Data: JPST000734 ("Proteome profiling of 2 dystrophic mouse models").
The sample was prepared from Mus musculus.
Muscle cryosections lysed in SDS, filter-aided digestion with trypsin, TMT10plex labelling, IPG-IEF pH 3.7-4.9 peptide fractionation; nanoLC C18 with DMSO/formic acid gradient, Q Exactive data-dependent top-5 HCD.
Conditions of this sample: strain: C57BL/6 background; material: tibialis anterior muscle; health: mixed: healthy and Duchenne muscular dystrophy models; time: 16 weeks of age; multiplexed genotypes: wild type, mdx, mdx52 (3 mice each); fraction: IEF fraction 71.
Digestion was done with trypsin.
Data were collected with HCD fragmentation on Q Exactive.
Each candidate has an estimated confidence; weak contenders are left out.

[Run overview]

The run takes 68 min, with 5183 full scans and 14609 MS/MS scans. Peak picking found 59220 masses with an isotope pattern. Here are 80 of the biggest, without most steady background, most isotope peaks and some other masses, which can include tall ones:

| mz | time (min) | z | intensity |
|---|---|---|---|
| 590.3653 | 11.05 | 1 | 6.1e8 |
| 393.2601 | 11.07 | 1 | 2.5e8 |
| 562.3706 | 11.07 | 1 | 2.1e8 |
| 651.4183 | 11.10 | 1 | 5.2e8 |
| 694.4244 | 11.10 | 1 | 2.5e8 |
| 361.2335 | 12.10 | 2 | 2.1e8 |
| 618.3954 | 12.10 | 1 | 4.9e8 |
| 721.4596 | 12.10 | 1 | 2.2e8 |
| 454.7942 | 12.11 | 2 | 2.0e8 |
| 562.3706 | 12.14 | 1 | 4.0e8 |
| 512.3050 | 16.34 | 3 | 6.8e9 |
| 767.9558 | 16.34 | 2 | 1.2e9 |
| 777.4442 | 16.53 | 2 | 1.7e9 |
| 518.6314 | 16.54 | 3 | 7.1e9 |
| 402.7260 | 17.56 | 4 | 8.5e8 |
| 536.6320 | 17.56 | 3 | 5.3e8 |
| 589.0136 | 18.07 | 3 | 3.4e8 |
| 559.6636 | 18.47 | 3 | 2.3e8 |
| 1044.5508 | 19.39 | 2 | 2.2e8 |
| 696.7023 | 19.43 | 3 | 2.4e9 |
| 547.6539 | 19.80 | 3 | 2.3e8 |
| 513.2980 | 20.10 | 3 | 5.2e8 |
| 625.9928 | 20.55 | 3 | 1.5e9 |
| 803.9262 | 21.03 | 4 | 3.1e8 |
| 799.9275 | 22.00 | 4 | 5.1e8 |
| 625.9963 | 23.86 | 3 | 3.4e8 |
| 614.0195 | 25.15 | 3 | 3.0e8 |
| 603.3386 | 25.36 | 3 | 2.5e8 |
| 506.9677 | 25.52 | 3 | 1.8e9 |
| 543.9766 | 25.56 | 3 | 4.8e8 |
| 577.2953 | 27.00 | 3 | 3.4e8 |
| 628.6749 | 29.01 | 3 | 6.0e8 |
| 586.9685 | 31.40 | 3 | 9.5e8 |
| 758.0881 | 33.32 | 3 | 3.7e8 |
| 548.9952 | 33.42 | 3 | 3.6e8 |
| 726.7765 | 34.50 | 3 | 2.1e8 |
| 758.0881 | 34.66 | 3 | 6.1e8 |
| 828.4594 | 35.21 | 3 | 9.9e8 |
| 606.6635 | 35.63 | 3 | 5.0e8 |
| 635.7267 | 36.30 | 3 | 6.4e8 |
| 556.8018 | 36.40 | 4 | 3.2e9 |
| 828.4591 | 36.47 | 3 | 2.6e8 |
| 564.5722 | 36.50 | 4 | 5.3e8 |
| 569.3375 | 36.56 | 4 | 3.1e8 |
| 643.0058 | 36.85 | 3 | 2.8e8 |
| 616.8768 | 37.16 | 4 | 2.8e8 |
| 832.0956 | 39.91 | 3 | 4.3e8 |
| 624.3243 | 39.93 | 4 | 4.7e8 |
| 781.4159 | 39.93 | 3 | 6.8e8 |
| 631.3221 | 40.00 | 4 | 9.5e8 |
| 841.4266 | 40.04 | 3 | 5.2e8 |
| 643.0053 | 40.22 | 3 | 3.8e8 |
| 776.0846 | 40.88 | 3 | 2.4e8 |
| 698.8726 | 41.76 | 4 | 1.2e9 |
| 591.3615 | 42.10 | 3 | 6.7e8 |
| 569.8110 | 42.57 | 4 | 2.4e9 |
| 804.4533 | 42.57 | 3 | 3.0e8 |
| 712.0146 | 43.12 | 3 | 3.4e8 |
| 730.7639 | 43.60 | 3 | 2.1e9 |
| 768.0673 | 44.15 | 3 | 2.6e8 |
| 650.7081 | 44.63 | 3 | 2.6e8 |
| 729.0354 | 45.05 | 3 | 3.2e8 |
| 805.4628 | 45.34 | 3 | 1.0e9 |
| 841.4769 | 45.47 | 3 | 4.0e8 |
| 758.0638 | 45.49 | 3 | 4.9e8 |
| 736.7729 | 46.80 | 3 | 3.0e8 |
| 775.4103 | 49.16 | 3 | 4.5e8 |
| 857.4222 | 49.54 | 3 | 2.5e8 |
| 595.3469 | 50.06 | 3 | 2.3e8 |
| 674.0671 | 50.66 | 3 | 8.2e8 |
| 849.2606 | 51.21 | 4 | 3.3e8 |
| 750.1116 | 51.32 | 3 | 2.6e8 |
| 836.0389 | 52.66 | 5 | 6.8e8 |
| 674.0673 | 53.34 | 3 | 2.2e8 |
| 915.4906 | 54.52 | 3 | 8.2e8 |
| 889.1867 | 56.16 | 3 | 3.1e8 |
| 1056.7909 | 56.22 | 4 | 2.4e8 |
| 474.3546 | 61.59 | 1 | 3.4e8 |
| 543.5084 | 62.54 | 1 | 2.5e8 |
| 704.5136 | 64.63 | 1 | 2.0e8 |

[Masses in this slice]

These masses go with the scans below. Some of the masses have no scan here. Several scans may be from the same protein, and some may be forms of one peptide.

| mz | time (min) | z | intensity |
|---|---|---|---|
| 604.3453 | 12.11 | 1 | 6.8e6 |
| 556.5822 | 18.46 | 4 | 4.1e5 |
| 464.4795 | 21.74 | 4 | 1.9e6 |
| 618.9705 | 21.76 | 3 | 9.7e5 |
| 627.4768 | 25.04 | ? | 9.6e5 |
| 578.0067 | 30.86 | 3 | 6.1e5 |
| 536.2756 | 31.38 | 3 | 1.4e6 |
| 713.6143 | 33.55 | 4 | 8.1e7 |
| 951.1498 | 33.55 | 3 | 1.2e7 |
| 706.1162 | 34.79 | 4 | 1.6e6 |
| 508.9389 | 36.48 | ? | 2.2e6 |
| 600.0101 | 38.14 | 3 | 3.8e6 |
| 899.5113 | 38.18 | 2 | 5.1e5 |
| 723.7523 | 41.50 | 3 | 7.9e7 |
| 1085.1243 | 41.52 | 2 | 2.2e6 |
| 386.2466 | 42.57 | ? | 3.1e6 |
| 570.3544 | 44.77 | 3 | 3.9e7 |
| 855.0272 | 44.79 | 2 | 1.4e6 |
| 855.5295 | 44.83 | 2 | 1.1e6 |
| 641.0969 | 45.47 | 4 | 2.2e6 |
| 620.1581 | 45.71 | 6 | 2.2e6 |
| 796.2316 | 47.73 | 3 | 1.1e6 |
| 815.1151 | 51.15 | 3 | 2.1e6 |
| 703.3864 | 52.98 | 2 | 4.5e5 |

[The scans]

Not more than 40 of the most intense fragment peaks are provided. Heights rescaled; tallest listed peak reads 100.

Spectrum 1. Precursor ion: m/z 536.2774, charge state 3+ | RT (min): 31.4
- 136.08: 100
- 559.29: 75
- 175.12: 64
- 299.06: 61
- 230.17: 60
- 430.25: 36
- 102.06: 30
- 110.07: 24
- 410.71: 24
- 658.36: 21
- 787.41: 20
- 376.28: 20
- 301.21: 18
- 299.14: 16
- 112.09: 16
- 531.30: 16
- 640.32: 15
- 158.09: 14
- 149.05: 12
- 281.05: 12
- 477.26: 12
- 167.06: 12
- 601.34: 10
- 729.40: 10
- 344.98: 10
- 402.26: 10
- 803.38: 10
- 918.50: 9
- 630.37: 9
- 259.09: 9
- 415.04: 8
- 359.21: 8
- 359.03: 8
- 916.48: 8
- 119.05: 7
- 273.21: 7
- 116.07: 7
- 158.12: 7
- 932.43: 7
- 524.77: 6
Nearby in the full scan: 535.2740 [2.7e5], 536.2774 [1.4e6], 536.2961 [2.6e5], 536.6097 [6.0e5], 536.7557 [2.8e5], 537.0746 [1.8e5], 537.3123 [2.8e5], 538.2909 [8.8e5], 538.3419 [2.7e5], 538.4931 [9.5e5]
Assigned peaks:
175.12  y1
410.71  y5++
524.77  y7++
301.21  b1
430.25  b2
559.29  b3
658.36  b4
787.41  b5
158.09  y1-NH3
477.26  y3-NH3
640.32  y4-NH3
803.38  y5-NH3
932.43  y6-NH3
273.21  a1
402.26  a2
531.30  a3
630.37  a4
259.09  internal EE
102.06  Imm-E
112.09  Imm-R-NH3
136.08  Imm-Y
230.17  tag ion
Peptide candidates:
1. [+229.1629]-AEEVEYYYRR 0.98

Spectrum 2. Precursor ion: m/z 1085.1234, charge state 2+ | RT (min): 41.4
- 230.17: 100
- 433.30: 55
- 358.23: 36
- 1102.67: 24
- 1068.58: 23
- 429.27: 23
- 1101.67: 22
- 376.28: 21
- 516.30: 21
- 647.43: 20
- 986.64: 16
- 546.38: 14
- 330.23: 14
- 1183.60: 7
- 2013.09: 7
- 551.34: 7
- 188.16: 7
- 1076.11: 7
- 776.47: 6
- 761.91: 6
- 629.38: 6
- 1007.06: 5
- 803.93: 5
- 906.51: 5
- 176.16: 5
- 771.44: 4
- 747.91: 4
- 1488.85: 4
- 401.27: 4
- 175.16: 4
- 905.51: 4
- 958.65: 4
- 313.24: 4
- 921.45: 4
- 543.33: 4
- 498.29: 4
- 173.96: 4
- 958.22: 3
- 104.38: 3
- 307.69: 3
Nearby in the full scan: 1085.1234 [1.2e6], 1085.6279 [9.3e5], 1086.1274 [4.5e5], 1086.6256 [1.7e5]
Assigned peaks:
376.28  y1
433.30  y2
546.38  y3
647.43  y4
776.47  y5
905.51  y6
1068.58  y7
1183.60  y8
906.51  y12++
358.23  b1
429.27  b2
516.30  b3
629.38  b4
986.64  b5
1101.67  b6
551.34  b6++
761.91  b9++
498.29  b3-H2O
330.23  a1
401.27  a2
958.65  a5
1076.11  parent-H2O++
230.17  tag ion
1102.67  b6 iso1
Peptide candidates:
1. [+229.1629]-QASLK[+229.1629]DYEETIGK[+229.1629] 0.99

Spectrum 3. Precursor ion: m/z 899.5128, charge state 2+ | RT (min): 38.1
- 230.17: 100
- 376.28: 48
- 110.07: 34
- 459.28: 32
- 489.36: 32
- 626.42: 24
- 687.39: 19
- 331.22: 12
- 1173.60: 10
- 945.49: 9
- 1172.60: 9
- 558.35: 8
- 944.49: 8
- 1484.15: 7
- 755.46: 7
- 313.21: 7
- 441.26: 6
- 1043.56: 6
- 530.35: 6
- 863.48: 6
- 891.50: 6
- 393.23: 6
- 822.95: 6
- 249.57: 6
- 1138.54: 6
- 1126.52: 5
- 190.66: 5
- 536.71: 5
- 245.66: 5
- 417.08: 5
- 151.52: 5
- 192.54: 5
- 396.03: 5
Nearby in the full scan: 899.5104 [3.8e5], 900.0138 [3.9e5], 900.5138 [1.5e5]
Assigned peaks:
376.28  y1
489.36  y2
626.42  y3
755.46  y4
331.22  b1
459.28  b2
558.35  b3
687.39  b4
944.49  b6
1043.56  b7
1172.60  b8
441.26  b2-H2O
530.35  a3
110.07  Imm-H
230.17  tag ion
945.49  b6 iso1
1173.60  b8 iso1
Peptide candidates:
1. [+229.1629]-TQVEQEVEHLK[+229.1629] 0.99

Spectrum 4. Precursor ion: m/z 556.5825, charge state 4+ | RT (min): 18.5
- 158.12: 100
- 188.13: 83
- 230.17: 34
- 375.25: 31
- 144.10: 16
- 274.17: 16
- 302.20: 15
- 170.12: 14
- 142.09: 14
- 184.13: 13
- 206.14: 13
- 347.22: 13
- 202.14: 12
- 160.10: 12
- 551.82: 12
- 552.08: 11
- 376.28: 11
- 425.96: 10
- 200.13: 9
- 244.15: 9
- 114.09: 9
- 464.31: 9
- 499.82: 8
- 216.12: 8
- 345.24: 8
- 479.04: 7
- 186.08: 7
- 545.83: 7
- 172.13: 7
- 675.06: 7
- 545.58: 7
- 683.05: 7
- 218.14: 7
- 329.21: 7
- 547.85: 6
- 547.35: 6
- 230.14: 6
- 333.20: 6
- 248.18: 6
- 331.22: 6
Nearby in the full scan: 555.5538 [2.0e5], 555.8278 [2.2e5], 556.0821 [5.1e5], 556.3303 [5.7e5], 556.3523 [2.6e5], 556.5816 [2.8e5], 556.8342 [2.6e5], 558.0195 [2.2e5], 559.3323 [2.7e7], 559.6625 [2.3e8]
Assigned peaks: none made
Peptide candidates: unidentified

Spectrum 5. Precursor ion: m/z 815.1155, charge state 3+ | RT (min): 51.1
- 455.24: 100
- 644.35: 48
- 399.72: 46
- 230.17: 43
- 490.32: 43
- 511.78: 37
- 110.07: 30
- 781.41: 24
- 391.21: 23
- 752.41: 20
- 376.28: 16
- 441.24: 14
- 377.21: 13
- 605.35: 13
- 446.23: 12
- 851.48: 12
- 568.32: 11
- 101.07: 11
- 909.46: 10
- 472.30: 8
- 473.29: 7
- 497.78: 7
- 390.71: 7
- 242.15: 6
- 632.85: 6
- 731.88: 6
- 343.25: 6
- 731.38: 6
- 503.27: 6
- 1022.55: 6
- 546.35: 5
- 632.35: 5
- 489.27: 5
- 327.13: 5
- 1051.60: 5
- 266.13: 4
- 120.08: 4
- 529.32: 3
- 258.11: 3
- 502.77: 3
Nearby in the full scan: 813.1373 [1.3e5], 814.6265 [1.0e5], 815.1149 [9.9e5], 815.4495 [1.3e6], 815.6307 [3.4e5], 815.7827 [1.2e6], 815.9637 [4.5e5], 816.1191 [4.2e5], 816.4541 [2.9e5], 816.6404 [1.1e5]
Assigned peaks:
376.28  y1
490.32  y2
605.35  y3
752.41  y4
851.48  y5
1051.60  y7
343.25  b1
472.30  b2
529.32  b3
644.35  b4
781.41  b5
391.21  b5++
909.46  b6
455.24  b6++
1022.55  b7
511.78  b7++
568.32  b8++
632.35  b9++
473.29  y2-NH3
446.23  b6-H2O++
502.77  b7-H2O++
731.38  b11-H2O++
731.88  b11-NH3++
242.15  internal QL
258.11  internal QE
266.13  internal HQ
101.07  Imm-Q
110.07  Imm-H
120.08  Imm-F
230.17  tag ion
632.85  b9++ iso1
Peptide candidates:
1. [+229.1629]-LEGDHQLLQESLVFDNK[+229.1629] 0.99

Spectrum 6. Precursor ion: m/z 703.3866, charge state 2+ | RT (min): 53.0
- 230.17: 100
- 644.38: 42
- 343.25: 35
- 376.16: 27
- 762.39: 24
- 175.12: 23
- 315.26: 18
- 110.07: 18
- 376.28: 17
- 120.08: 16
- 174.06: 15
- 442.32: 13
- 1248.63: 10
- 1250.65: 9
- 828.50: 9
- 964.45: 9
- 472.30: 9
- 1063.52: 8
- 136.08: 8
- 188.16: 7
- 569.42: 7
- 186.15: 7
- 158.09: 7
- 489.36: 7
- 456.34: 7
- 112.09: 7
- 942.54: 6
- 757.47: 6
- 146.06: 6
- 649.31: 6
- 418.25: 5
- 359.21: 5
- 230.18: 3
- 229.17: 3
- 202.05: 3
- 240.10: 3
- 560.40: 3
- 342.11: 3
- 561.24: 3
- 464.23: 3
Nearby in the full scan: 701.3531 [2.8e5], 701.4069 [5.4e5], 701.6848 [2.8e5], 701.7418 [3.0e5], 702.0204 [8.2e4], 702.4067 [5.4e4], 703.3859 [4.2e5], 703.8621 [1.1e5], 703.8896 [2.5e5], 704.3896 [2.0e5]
Assigned peaks:
175.12  y1
464.23  y3
649.31  y5
762.39  y6
964.45  y8
1063.52  y9
343.25  b1
442.32  b2
644.38  b4
757.47  b5
828.50  b6
942.54  b7
158.09  y1-NH3
376.16  y2-NH3
561.24  y4-NH3
315.26  a1
112.09  Imm-R-NH3
230.17  tag ion
Peptide candidates:
1. [+229.1629]-LVSDIANAW[+31.9898]R 0.90

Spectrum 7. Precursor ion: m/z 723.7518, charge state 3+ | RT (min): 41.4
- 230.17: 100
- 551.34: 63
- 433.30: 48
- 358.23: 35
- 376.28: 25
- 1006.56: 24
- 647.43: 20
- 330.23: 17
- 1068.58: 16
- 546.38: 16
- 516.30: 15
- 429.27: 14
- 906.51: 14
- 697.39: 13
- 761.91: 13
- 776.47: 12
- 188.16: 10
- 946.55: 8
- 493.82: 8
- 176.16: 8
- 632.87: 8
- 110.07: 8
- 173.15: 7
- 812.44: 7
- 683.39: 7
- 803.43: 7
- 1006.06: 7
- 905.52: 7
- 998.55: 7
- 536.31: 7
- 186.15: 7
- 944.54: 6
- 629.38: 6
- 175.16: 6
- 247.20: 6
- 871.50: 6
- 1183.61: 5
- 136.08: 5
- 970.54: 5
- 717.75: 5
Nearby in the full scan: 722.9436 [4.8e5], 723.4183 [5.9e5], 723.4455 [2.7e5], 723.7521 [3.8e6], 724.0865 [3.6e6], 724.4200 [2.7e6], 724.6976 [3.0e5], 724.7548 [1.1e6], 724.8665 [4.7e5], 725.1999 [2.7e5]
Same neutral mass as scan 2, at another charge and at about the same time. Shared peaks include that scan's y2, y3, y4, y5, y6, y7, y8 and y12++.
Assigned peaks:
376.28  y1
433.30  y2
546.38  y3
647.43  y4
776.47  y5
905.52  y6
1068.58  y7
1183.61  y8
906.51  y12++
358.23  b1
429.27  b2
516.30  b3
629.38  b4
493.82  b5++
551.34  b6++
632.87  b7++
697.39  b8++
761.91  b9++
812.44  b10++
803.43  b10-H2O++
330.23  a1
717.75  parent-H2O+++
136.08  Imm-Y
230.17  tag ion
Peptide candidates:
1. [+229.1629]-QASLK[+229.1629]DYEETIGK[+229.1629] 0.99

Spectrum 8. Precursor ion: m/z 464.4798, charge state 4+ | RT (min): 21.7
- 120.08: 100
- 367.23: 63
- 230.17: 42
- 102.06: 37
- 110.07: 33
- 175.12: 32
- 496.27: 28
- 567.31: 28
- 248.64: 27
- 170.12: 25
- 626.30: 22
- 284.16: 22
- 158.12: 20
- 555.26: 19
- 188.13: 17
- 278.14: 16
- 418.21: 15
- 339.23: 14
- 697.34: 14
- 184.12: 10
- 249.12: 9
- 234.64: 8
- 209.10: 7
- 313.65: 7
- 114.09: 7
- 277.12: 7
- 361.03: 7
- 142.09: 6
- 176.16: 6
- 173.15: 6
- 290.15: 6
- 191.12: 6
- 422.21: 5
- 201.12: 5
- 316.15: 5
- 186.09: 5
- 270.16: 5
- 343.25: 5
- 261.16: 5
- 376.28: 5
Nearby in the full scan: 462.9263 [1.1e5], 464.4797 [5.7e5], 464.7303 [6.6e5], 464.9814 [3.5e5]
Assigned peaks:
175.12  y1
290.15  y2
418.21  y3
555.26  y4
278.14  y4++
626.30  y5
313.65  y5++
697.34  y6
367.23  b1
184.12  b1++
496.27  b2
248.64  b2++
567.31  b3
284.16  b3++
422.21  b5++
339.23  a1
209.10  internal AH
249.12  internal FE-CO
277.12  internal FE
316.15  internal SDL
102.06  Imm-E
110.07  Imm-H
120.08  Imm-F
230.17  tag ion
Peptide candidates:
1. [+229.1629]-HEAFESDLAAHQDR 0.99

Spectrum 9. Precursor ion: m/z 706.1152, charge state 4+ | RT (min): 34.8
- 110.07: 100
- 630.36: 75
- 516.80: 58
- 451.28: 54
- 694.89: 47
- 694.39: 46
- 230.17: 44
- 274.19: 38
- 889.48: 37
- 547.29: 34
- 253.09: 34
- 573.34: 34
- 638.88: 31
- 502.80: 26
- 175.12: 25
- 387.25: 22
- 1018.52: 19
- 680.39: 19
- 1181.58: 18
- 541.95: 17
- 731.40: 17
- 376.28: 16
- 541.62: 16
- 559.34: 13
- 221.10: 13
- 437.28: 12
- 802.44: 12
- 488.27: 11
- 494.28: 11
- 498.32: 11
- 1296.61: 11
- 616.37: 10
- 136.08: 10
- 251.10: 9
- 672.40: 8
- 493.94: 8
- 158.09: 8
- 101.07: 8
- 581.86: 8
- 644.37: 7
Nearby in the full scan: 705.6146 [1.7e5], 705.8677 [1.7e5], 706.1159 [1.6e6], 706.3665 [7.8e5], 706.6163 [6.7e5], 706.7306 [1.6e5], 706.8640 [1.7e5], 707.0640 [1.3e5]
Assigned peaks:
175.12  y1
274.19  y2
644.37  y5
731.40  y6
802.44  y7
889.48  y8
1018.52  y9
1181.58  y10
1296.61  y11
387.25  b3++
158.09  y1-NH3
101.07  Imm-Q
110.07  Imm-H
136.08  Imm-Y
230.17  tag ion
Peptide candidates:
1. [+229.1629]-GK[+229.1629]EEMLNQHDYESASLQEVR 0.99

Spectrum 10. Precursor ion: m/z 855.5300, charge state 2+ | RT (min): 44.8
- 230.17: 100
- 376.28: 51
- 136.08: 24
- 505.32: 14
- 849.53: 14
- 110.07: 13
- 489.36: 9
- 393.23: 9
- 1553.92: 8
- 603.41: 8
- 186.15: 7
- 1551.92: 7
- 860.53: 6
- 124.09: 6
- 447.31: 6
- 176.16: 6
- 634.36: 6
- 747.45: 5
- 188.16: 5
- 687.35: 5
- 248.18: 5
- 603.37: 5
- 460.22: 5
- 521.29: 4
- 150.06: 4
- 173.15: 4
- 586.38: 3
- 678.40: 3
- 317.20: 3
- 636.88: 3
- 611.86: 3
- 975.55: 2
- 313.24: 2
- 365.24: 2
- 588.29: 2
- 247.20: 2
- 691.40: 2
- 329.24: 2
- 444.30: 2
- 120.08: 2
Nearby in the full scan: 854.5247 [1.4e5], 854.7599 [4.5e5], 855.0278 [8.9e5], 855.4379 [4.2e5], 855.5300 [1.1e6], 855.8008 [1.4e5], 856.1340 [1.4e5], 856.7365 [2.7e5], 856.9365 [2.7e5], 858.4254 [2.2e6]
Assigned peaks:
376.28  y1
505.32  y2
634.36  y3
747.45  y4
860.53  y5
975.55  y6
849.53  b3
586.38  internal K[+229.1629]DL
120.08  Imm-F
230.17  tag ion
Peptide candidates:
1. [+229.1629]-FK[+229.1629]DLIEEK[+229.1629] with an M+1 precursor 0.99

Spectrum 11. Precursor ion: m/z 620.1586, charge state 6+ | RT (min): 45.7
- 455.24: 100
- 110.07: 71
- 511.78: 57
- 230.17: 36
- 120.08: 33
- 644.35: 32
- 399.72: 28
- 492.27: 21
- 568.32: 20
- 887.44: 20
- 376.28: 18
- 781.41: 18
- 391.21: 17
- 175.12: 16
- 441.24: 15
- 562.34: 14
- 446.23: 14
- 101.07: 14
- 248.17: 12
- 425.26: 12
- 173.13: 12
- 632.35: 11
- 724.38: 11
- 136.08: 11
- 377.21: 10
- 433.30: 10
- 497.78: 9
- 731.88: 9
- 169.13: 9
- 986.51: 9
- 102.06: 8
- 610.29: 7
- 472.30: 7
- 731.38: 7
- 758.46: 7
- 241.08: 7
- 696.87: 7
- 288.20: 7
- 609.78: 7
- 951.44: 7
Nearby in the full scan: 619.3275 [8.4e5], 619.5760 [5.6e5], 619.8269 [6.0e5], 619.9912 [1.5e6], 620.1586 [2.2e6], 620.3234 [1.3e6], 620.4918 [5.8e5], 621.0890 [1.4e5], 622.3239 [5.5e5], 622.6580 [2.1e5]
Assigned peaks:
175.12  y1
288.20  y2
425.26  y3
951.44  y7
472.30  b2
644.35  b4
781.41  b5
391.21  b5++
455.24  b6++
511.78  b7++
568.32  b8++
632.35  b9++
696.87  b10++
724.38  y6-CH4SO
887.44  y7-CH4SO
986.51  y8-CH4SO
446.23  b6-H2O++
731.38  b11-H2O++
101.07  Imm-Q
102.06  Imm-E
110.07  Imm-H
120.08  Imm-F
136.08  Imm-Y
230.17  tag ion
731.88  b11-H2O++ iso1
Peptide candidates:
1. [+229.1629]-LEGDHQLLQESLVFDN[+0.9840]K[+229.1629]HTVYSM[+15.9949]EHIR with an M+2 precursor 0.80
2. [+229.1629]-LEGDHQLLQESLVFDNK[+229.1629]HTVYSM[+15.9949]EHIR with an M+3 precursor 0.10

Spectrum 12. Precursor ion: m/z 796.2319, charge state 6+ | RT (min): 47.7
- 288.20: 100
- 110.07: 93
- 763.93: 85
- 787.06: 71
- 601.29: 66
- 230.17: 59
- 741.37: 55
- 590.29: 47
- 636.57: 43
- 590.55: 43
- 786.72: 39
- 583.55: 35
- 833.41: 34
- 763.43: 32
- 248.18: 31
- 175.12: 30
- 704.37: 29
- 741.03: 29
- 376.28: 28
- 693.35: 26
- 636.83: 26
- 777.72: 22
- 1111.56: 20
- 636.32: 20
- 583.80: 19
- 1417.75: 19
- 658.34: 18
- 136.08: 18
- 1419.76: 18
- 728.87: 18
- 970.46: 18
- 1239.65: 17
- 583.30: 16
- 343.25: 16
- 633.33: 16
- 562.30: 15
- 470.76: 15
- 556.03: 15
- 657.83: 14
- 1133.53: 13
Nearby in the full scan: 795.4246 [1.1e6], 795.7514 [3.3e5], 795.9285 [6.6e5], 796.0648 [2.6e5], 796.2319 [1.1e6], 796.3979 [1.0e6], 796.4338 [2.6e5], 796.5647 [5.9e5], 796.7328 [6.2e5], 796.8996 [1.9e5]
Assigned peaks:
175.12  y1
562.30  y5
633.33  y6
704.37  y7
833.41  y8
970.46  y9
1133.53  y10
601.29  b8++
657.83  b9++
693.35  b10++
728.87  b11++
741.03  b17+++
786.72  b18+++
110.07  Imm-H
136.08  Imm-Y
230.17  tag ion
658.34  b9++ iso1
741.37  b17+++ iso1
787.06  b18+++ iso1
Peptide candidates:
1. [+229.1629]-RHEAFESDLAAHQDRVEHIAALAQELNELDYHEAASVNSR with an M+1 precursor 0.85

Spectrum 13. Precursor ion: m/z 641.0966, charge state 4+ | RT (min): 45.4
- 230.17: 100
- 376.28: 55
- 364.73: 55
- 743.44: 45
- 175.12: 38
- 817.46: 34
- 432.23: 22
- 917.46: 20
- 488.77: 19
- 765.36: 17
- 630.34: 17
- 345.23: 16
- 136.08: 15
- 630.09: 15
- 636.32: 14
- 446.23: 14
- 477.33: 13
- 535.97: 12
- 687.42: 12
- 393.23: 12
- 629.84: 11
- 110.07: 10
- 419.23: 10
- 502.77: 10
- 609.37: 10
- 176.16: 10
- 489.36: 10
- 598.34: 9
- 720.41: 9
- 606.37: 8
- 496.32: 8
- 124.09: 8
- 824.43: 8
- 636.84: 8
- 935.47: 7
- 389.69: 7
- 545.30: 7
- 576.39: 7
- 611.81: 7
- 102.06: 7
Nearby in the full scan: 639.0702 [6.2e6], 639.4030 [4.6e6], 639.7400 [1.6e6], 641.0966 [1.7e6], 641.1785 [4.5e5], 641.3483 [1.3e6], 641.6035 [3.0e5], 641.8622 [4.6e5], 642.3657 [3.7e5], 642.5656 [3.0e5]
Assigned peaks:
175.12  y1
364.73  y6++
393.23  b1
636.32  b3
765.36  b4
935.47  b6
824.43  b12++
917.46  b14++
598.34  y5-NH3
636.84  parent-NH3++++
102.06  Imm-E
136.08  Imm-Y
230.17  tag ion
Peptide candidates:
1. [+229.1629]-YENEVALRQSVEADINGLRR 0.90

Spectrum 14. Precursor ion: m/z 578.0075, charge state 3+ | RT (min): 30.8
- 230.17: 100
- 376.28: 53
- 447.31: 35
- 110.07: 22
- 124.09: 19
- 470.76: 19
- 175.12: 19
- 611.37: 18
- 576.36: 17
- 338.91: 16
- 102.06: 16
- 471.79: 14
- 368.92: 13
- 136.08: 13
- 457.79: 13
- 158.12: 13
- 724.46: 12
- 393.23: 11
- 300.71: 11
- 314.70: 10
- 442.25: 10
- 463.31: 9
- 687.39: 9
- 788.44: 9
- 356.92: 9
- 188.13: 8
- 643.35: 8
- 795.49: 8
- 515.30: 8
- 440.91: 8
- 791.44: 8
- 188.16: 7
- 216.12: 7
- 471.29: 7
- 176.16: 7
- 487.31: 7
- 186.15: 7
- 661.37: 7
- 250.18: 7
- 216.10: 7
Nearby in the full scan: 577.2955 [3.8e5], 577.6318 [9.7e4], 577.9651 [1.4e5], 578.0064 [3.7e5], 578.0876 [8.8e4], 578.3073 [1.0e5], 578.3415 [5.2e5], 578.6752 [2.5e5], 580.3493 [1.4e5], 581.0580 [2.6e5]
Assigned peaks:
376.28  y1
447.31  y2
576.36  y3
791.44  y5
250.18  b2++
314.70  b3++
471.29  b6++
643.35  b9++
687.39  y4-NH3
611.37  b3-NH3
724.46  b4-NH3
795.49  b5-NH3
102.06  Imm-E
230.17  tag ion
Peptide candidates:
1. [+229.1629]-LREIAESQEAK[+229.1629] 0.99

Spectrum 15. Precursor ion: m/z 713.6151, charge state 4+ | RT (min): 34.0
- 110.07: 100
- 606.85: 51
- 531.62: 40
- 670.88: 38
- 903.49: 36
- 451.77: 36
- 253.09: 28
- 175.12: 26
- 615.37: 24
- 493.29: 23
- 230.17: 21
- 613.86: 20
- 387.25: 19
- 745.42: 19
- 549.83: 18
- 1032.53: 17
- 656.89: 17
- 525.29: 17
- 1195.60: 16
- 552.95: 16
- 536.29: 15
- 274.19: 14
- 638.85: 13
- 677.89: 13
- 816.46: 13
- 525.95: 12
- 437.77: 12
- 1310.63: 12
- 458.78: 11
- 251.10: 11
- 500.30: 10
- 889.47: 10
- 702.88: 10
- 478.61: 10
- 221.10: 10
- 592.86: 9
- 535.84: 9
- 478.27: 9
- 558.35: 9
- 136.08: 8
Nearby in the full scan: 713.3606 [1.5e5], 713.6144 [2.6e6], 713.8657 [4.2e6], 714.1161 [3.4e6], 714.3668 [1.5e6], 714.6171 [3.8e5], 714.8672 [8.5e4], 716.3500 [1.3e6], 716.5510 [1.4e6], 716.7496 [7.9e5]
Against scan 9, this peptide measures about 30.00 Da heavier. Shared peaks include that scan's b3++, y1 and y2.
Assigned peaks:
175.12  y1
274.19  y2
745.42  y6
816.46  y7
903.49  y8
1032.53  y9
1195.60  y10
1310.63  y11
387.25  b3++
451.77  b4++
525.29  b5++
638.85  b7++
702.88  b8++
552.95  b10+++
253.09  internal HD
110.07  Imm-H
136.08  Imm-Y
230.17  tag ion
Peptide candidates:
1. [+229.1629]-GK[+229.1629]EEM[+15.9949]LNQHDYESASLQE[+14.0157]VR 0.85

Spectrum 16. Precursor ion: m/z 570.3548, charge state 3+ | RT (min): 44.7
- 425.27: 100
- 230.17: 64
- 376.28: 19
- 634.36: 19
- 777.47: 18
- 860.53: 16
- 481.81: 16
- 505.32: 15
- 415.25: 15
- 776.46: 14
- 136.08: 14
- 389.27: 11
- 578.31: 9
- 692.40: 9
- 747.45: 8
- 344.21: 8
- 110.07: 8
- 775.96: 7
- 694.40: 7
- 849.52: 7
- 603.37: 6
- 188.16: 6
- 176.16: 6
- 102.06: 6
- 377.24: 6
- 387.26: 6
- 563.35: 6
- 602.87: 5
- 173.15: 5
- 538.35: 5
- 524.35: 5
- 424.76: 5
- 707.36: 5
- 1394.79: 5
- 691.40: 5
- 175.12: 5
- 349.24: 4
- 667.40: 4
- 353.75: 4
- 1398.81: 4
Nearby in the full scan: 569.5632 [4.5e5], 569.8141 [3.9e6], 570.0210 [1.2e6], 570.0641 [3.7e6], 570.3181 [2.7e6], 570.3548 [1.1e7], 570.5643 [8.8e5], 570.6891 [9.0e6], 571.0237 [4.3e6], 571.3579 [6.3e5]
Assigned peaks:
376.28  y1
505.32  y2
634.36  y3
747.45  y4
860.53  y5
377.24  b1
849.52  b3
425.27  b3++
481.81  b4++
538.35  b5++
602.87  b6++
349.24  a1
102.06  Imm-E
230.17  tag ion
603.37  b6++ iso1
Peptide candidates:
1. [+229.1629]-FK[+229.1629]DLIEEK[+229.1629] 0.99

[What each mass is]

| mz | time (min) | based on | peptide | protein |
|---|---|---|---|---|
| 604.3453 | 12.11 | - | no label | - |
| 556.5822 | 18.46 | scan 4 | no label | - |
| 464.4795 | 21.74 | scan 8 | [+229.1629]-HEAFESDLAAHQDR | Actn3 (or a close relative) |
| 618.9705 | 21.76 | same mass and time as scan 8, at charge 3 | [+229.1629]-HEAFESDLAAHQDR | Actn3 (or a close relative) |
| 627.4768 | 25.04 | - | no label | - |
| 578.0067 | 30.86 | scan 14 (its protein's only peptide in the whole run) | [+229.1629]-LREIAESQEAK[+229.1629] | Tp53bp2 (rests on one peptide) |
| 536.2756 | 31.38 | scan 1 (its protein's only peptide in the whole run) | [+229.1629]-AEEVEYYYRR | Klc2 (rests on one peptide) |
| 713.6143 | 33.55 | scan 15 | [+229.1629]-GK[+229.1629]EEM[+15.9949]LNQHDYESASLQE[+14.0157]VR | Actn3 |
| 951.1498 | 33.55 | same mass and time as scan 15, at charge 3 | [+229.1629]-GK[+229.1629]EEM[+15.9949]LNQHDYESASLQE[+14.0157]VR | Actn3 |
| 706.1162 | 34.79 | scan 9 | [+229.1629]-GK[+229.1629]EEMLNQHDYESASLQEVR | Actn3 |
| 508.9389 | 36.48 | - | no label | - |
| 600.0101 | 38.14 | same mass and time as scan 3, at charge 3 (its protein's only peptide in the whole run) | [+229.1629]-TQVEQEVEHLK[+229.1629] | Optn (rests on one peptide) |
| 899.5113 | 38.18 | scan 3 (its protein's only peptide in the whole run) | [+229.1629]-TQVEQEVEHLK[+229.1629] | Optn (rests on one peptide) |
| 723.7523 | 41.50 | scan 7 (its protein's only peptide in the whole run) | [+229.1629]-QASLK[+229.1629]DYEETIGK[+229.1629] | Aldh7a1 (rests on one peptide) |
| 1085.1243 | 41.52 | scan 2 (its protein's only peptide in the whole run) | [+229.1629]-QASLK[+229.1629]DYEETIGK[+229.1629] | Aldh7a1 (rests on one peptide) |
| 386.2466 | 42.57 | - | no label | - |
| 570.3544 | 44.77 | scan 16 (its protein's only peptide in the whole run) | [+229.1629]-FK[+229.1629]DLIEEK[+229.1629] | Pank4 (rests on one peptide) |
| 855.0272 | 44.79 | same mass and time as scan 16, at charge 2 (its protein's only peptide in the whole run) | [+229.1629]-FK[+229.1629]DLIEEK[+229.1629] | Pank4 (rests on one peptide) |
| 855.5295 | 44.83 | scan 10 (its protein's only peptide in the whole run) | [+229.1629]-FK[+229.1629]DLIEEK[+229.1629] with an M+1 precursor | Pank4 (rests on one peptide) |
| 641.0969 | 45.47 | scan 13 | [+229.1629]-YENEVALRQSVEADINGLRR | KRT10 of Homo sapiens (or a close relative), a contaminant |
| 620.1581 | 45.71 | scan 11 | [+229.1629]-LEGDHQLLQESLVFDN[+0.9840]K[+229.1629]HTVYSM[+15.9949]EHIR with an M+2 precursor (uncertain) | Actn3 |
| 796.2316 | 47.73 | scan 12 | [+229.1629]-RHEAFESDLAAHQDRVEHIAALAQELNELDYHEAASVNSR with an M+1 precursor | Actn3 |
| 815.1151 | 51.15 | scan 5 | [+229.1629]-LEGDHQLLQESLVFDNK[+229.1629] | Actn3 |
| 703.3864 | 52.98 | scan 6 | [+229.1629]-LVSDIANAW[+31.9898]R | Actn3 |

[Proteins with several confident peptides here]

- Scans 5, 6, 8, 9, 11, 12 and 15: 6 peptides of Alpha-actinin-3 (Actn3, O88990). These scans cover residues 373-382, 425-444, 449-488 and 701-727 of its 900 residues. 1 of the peptides could also come from a close relative.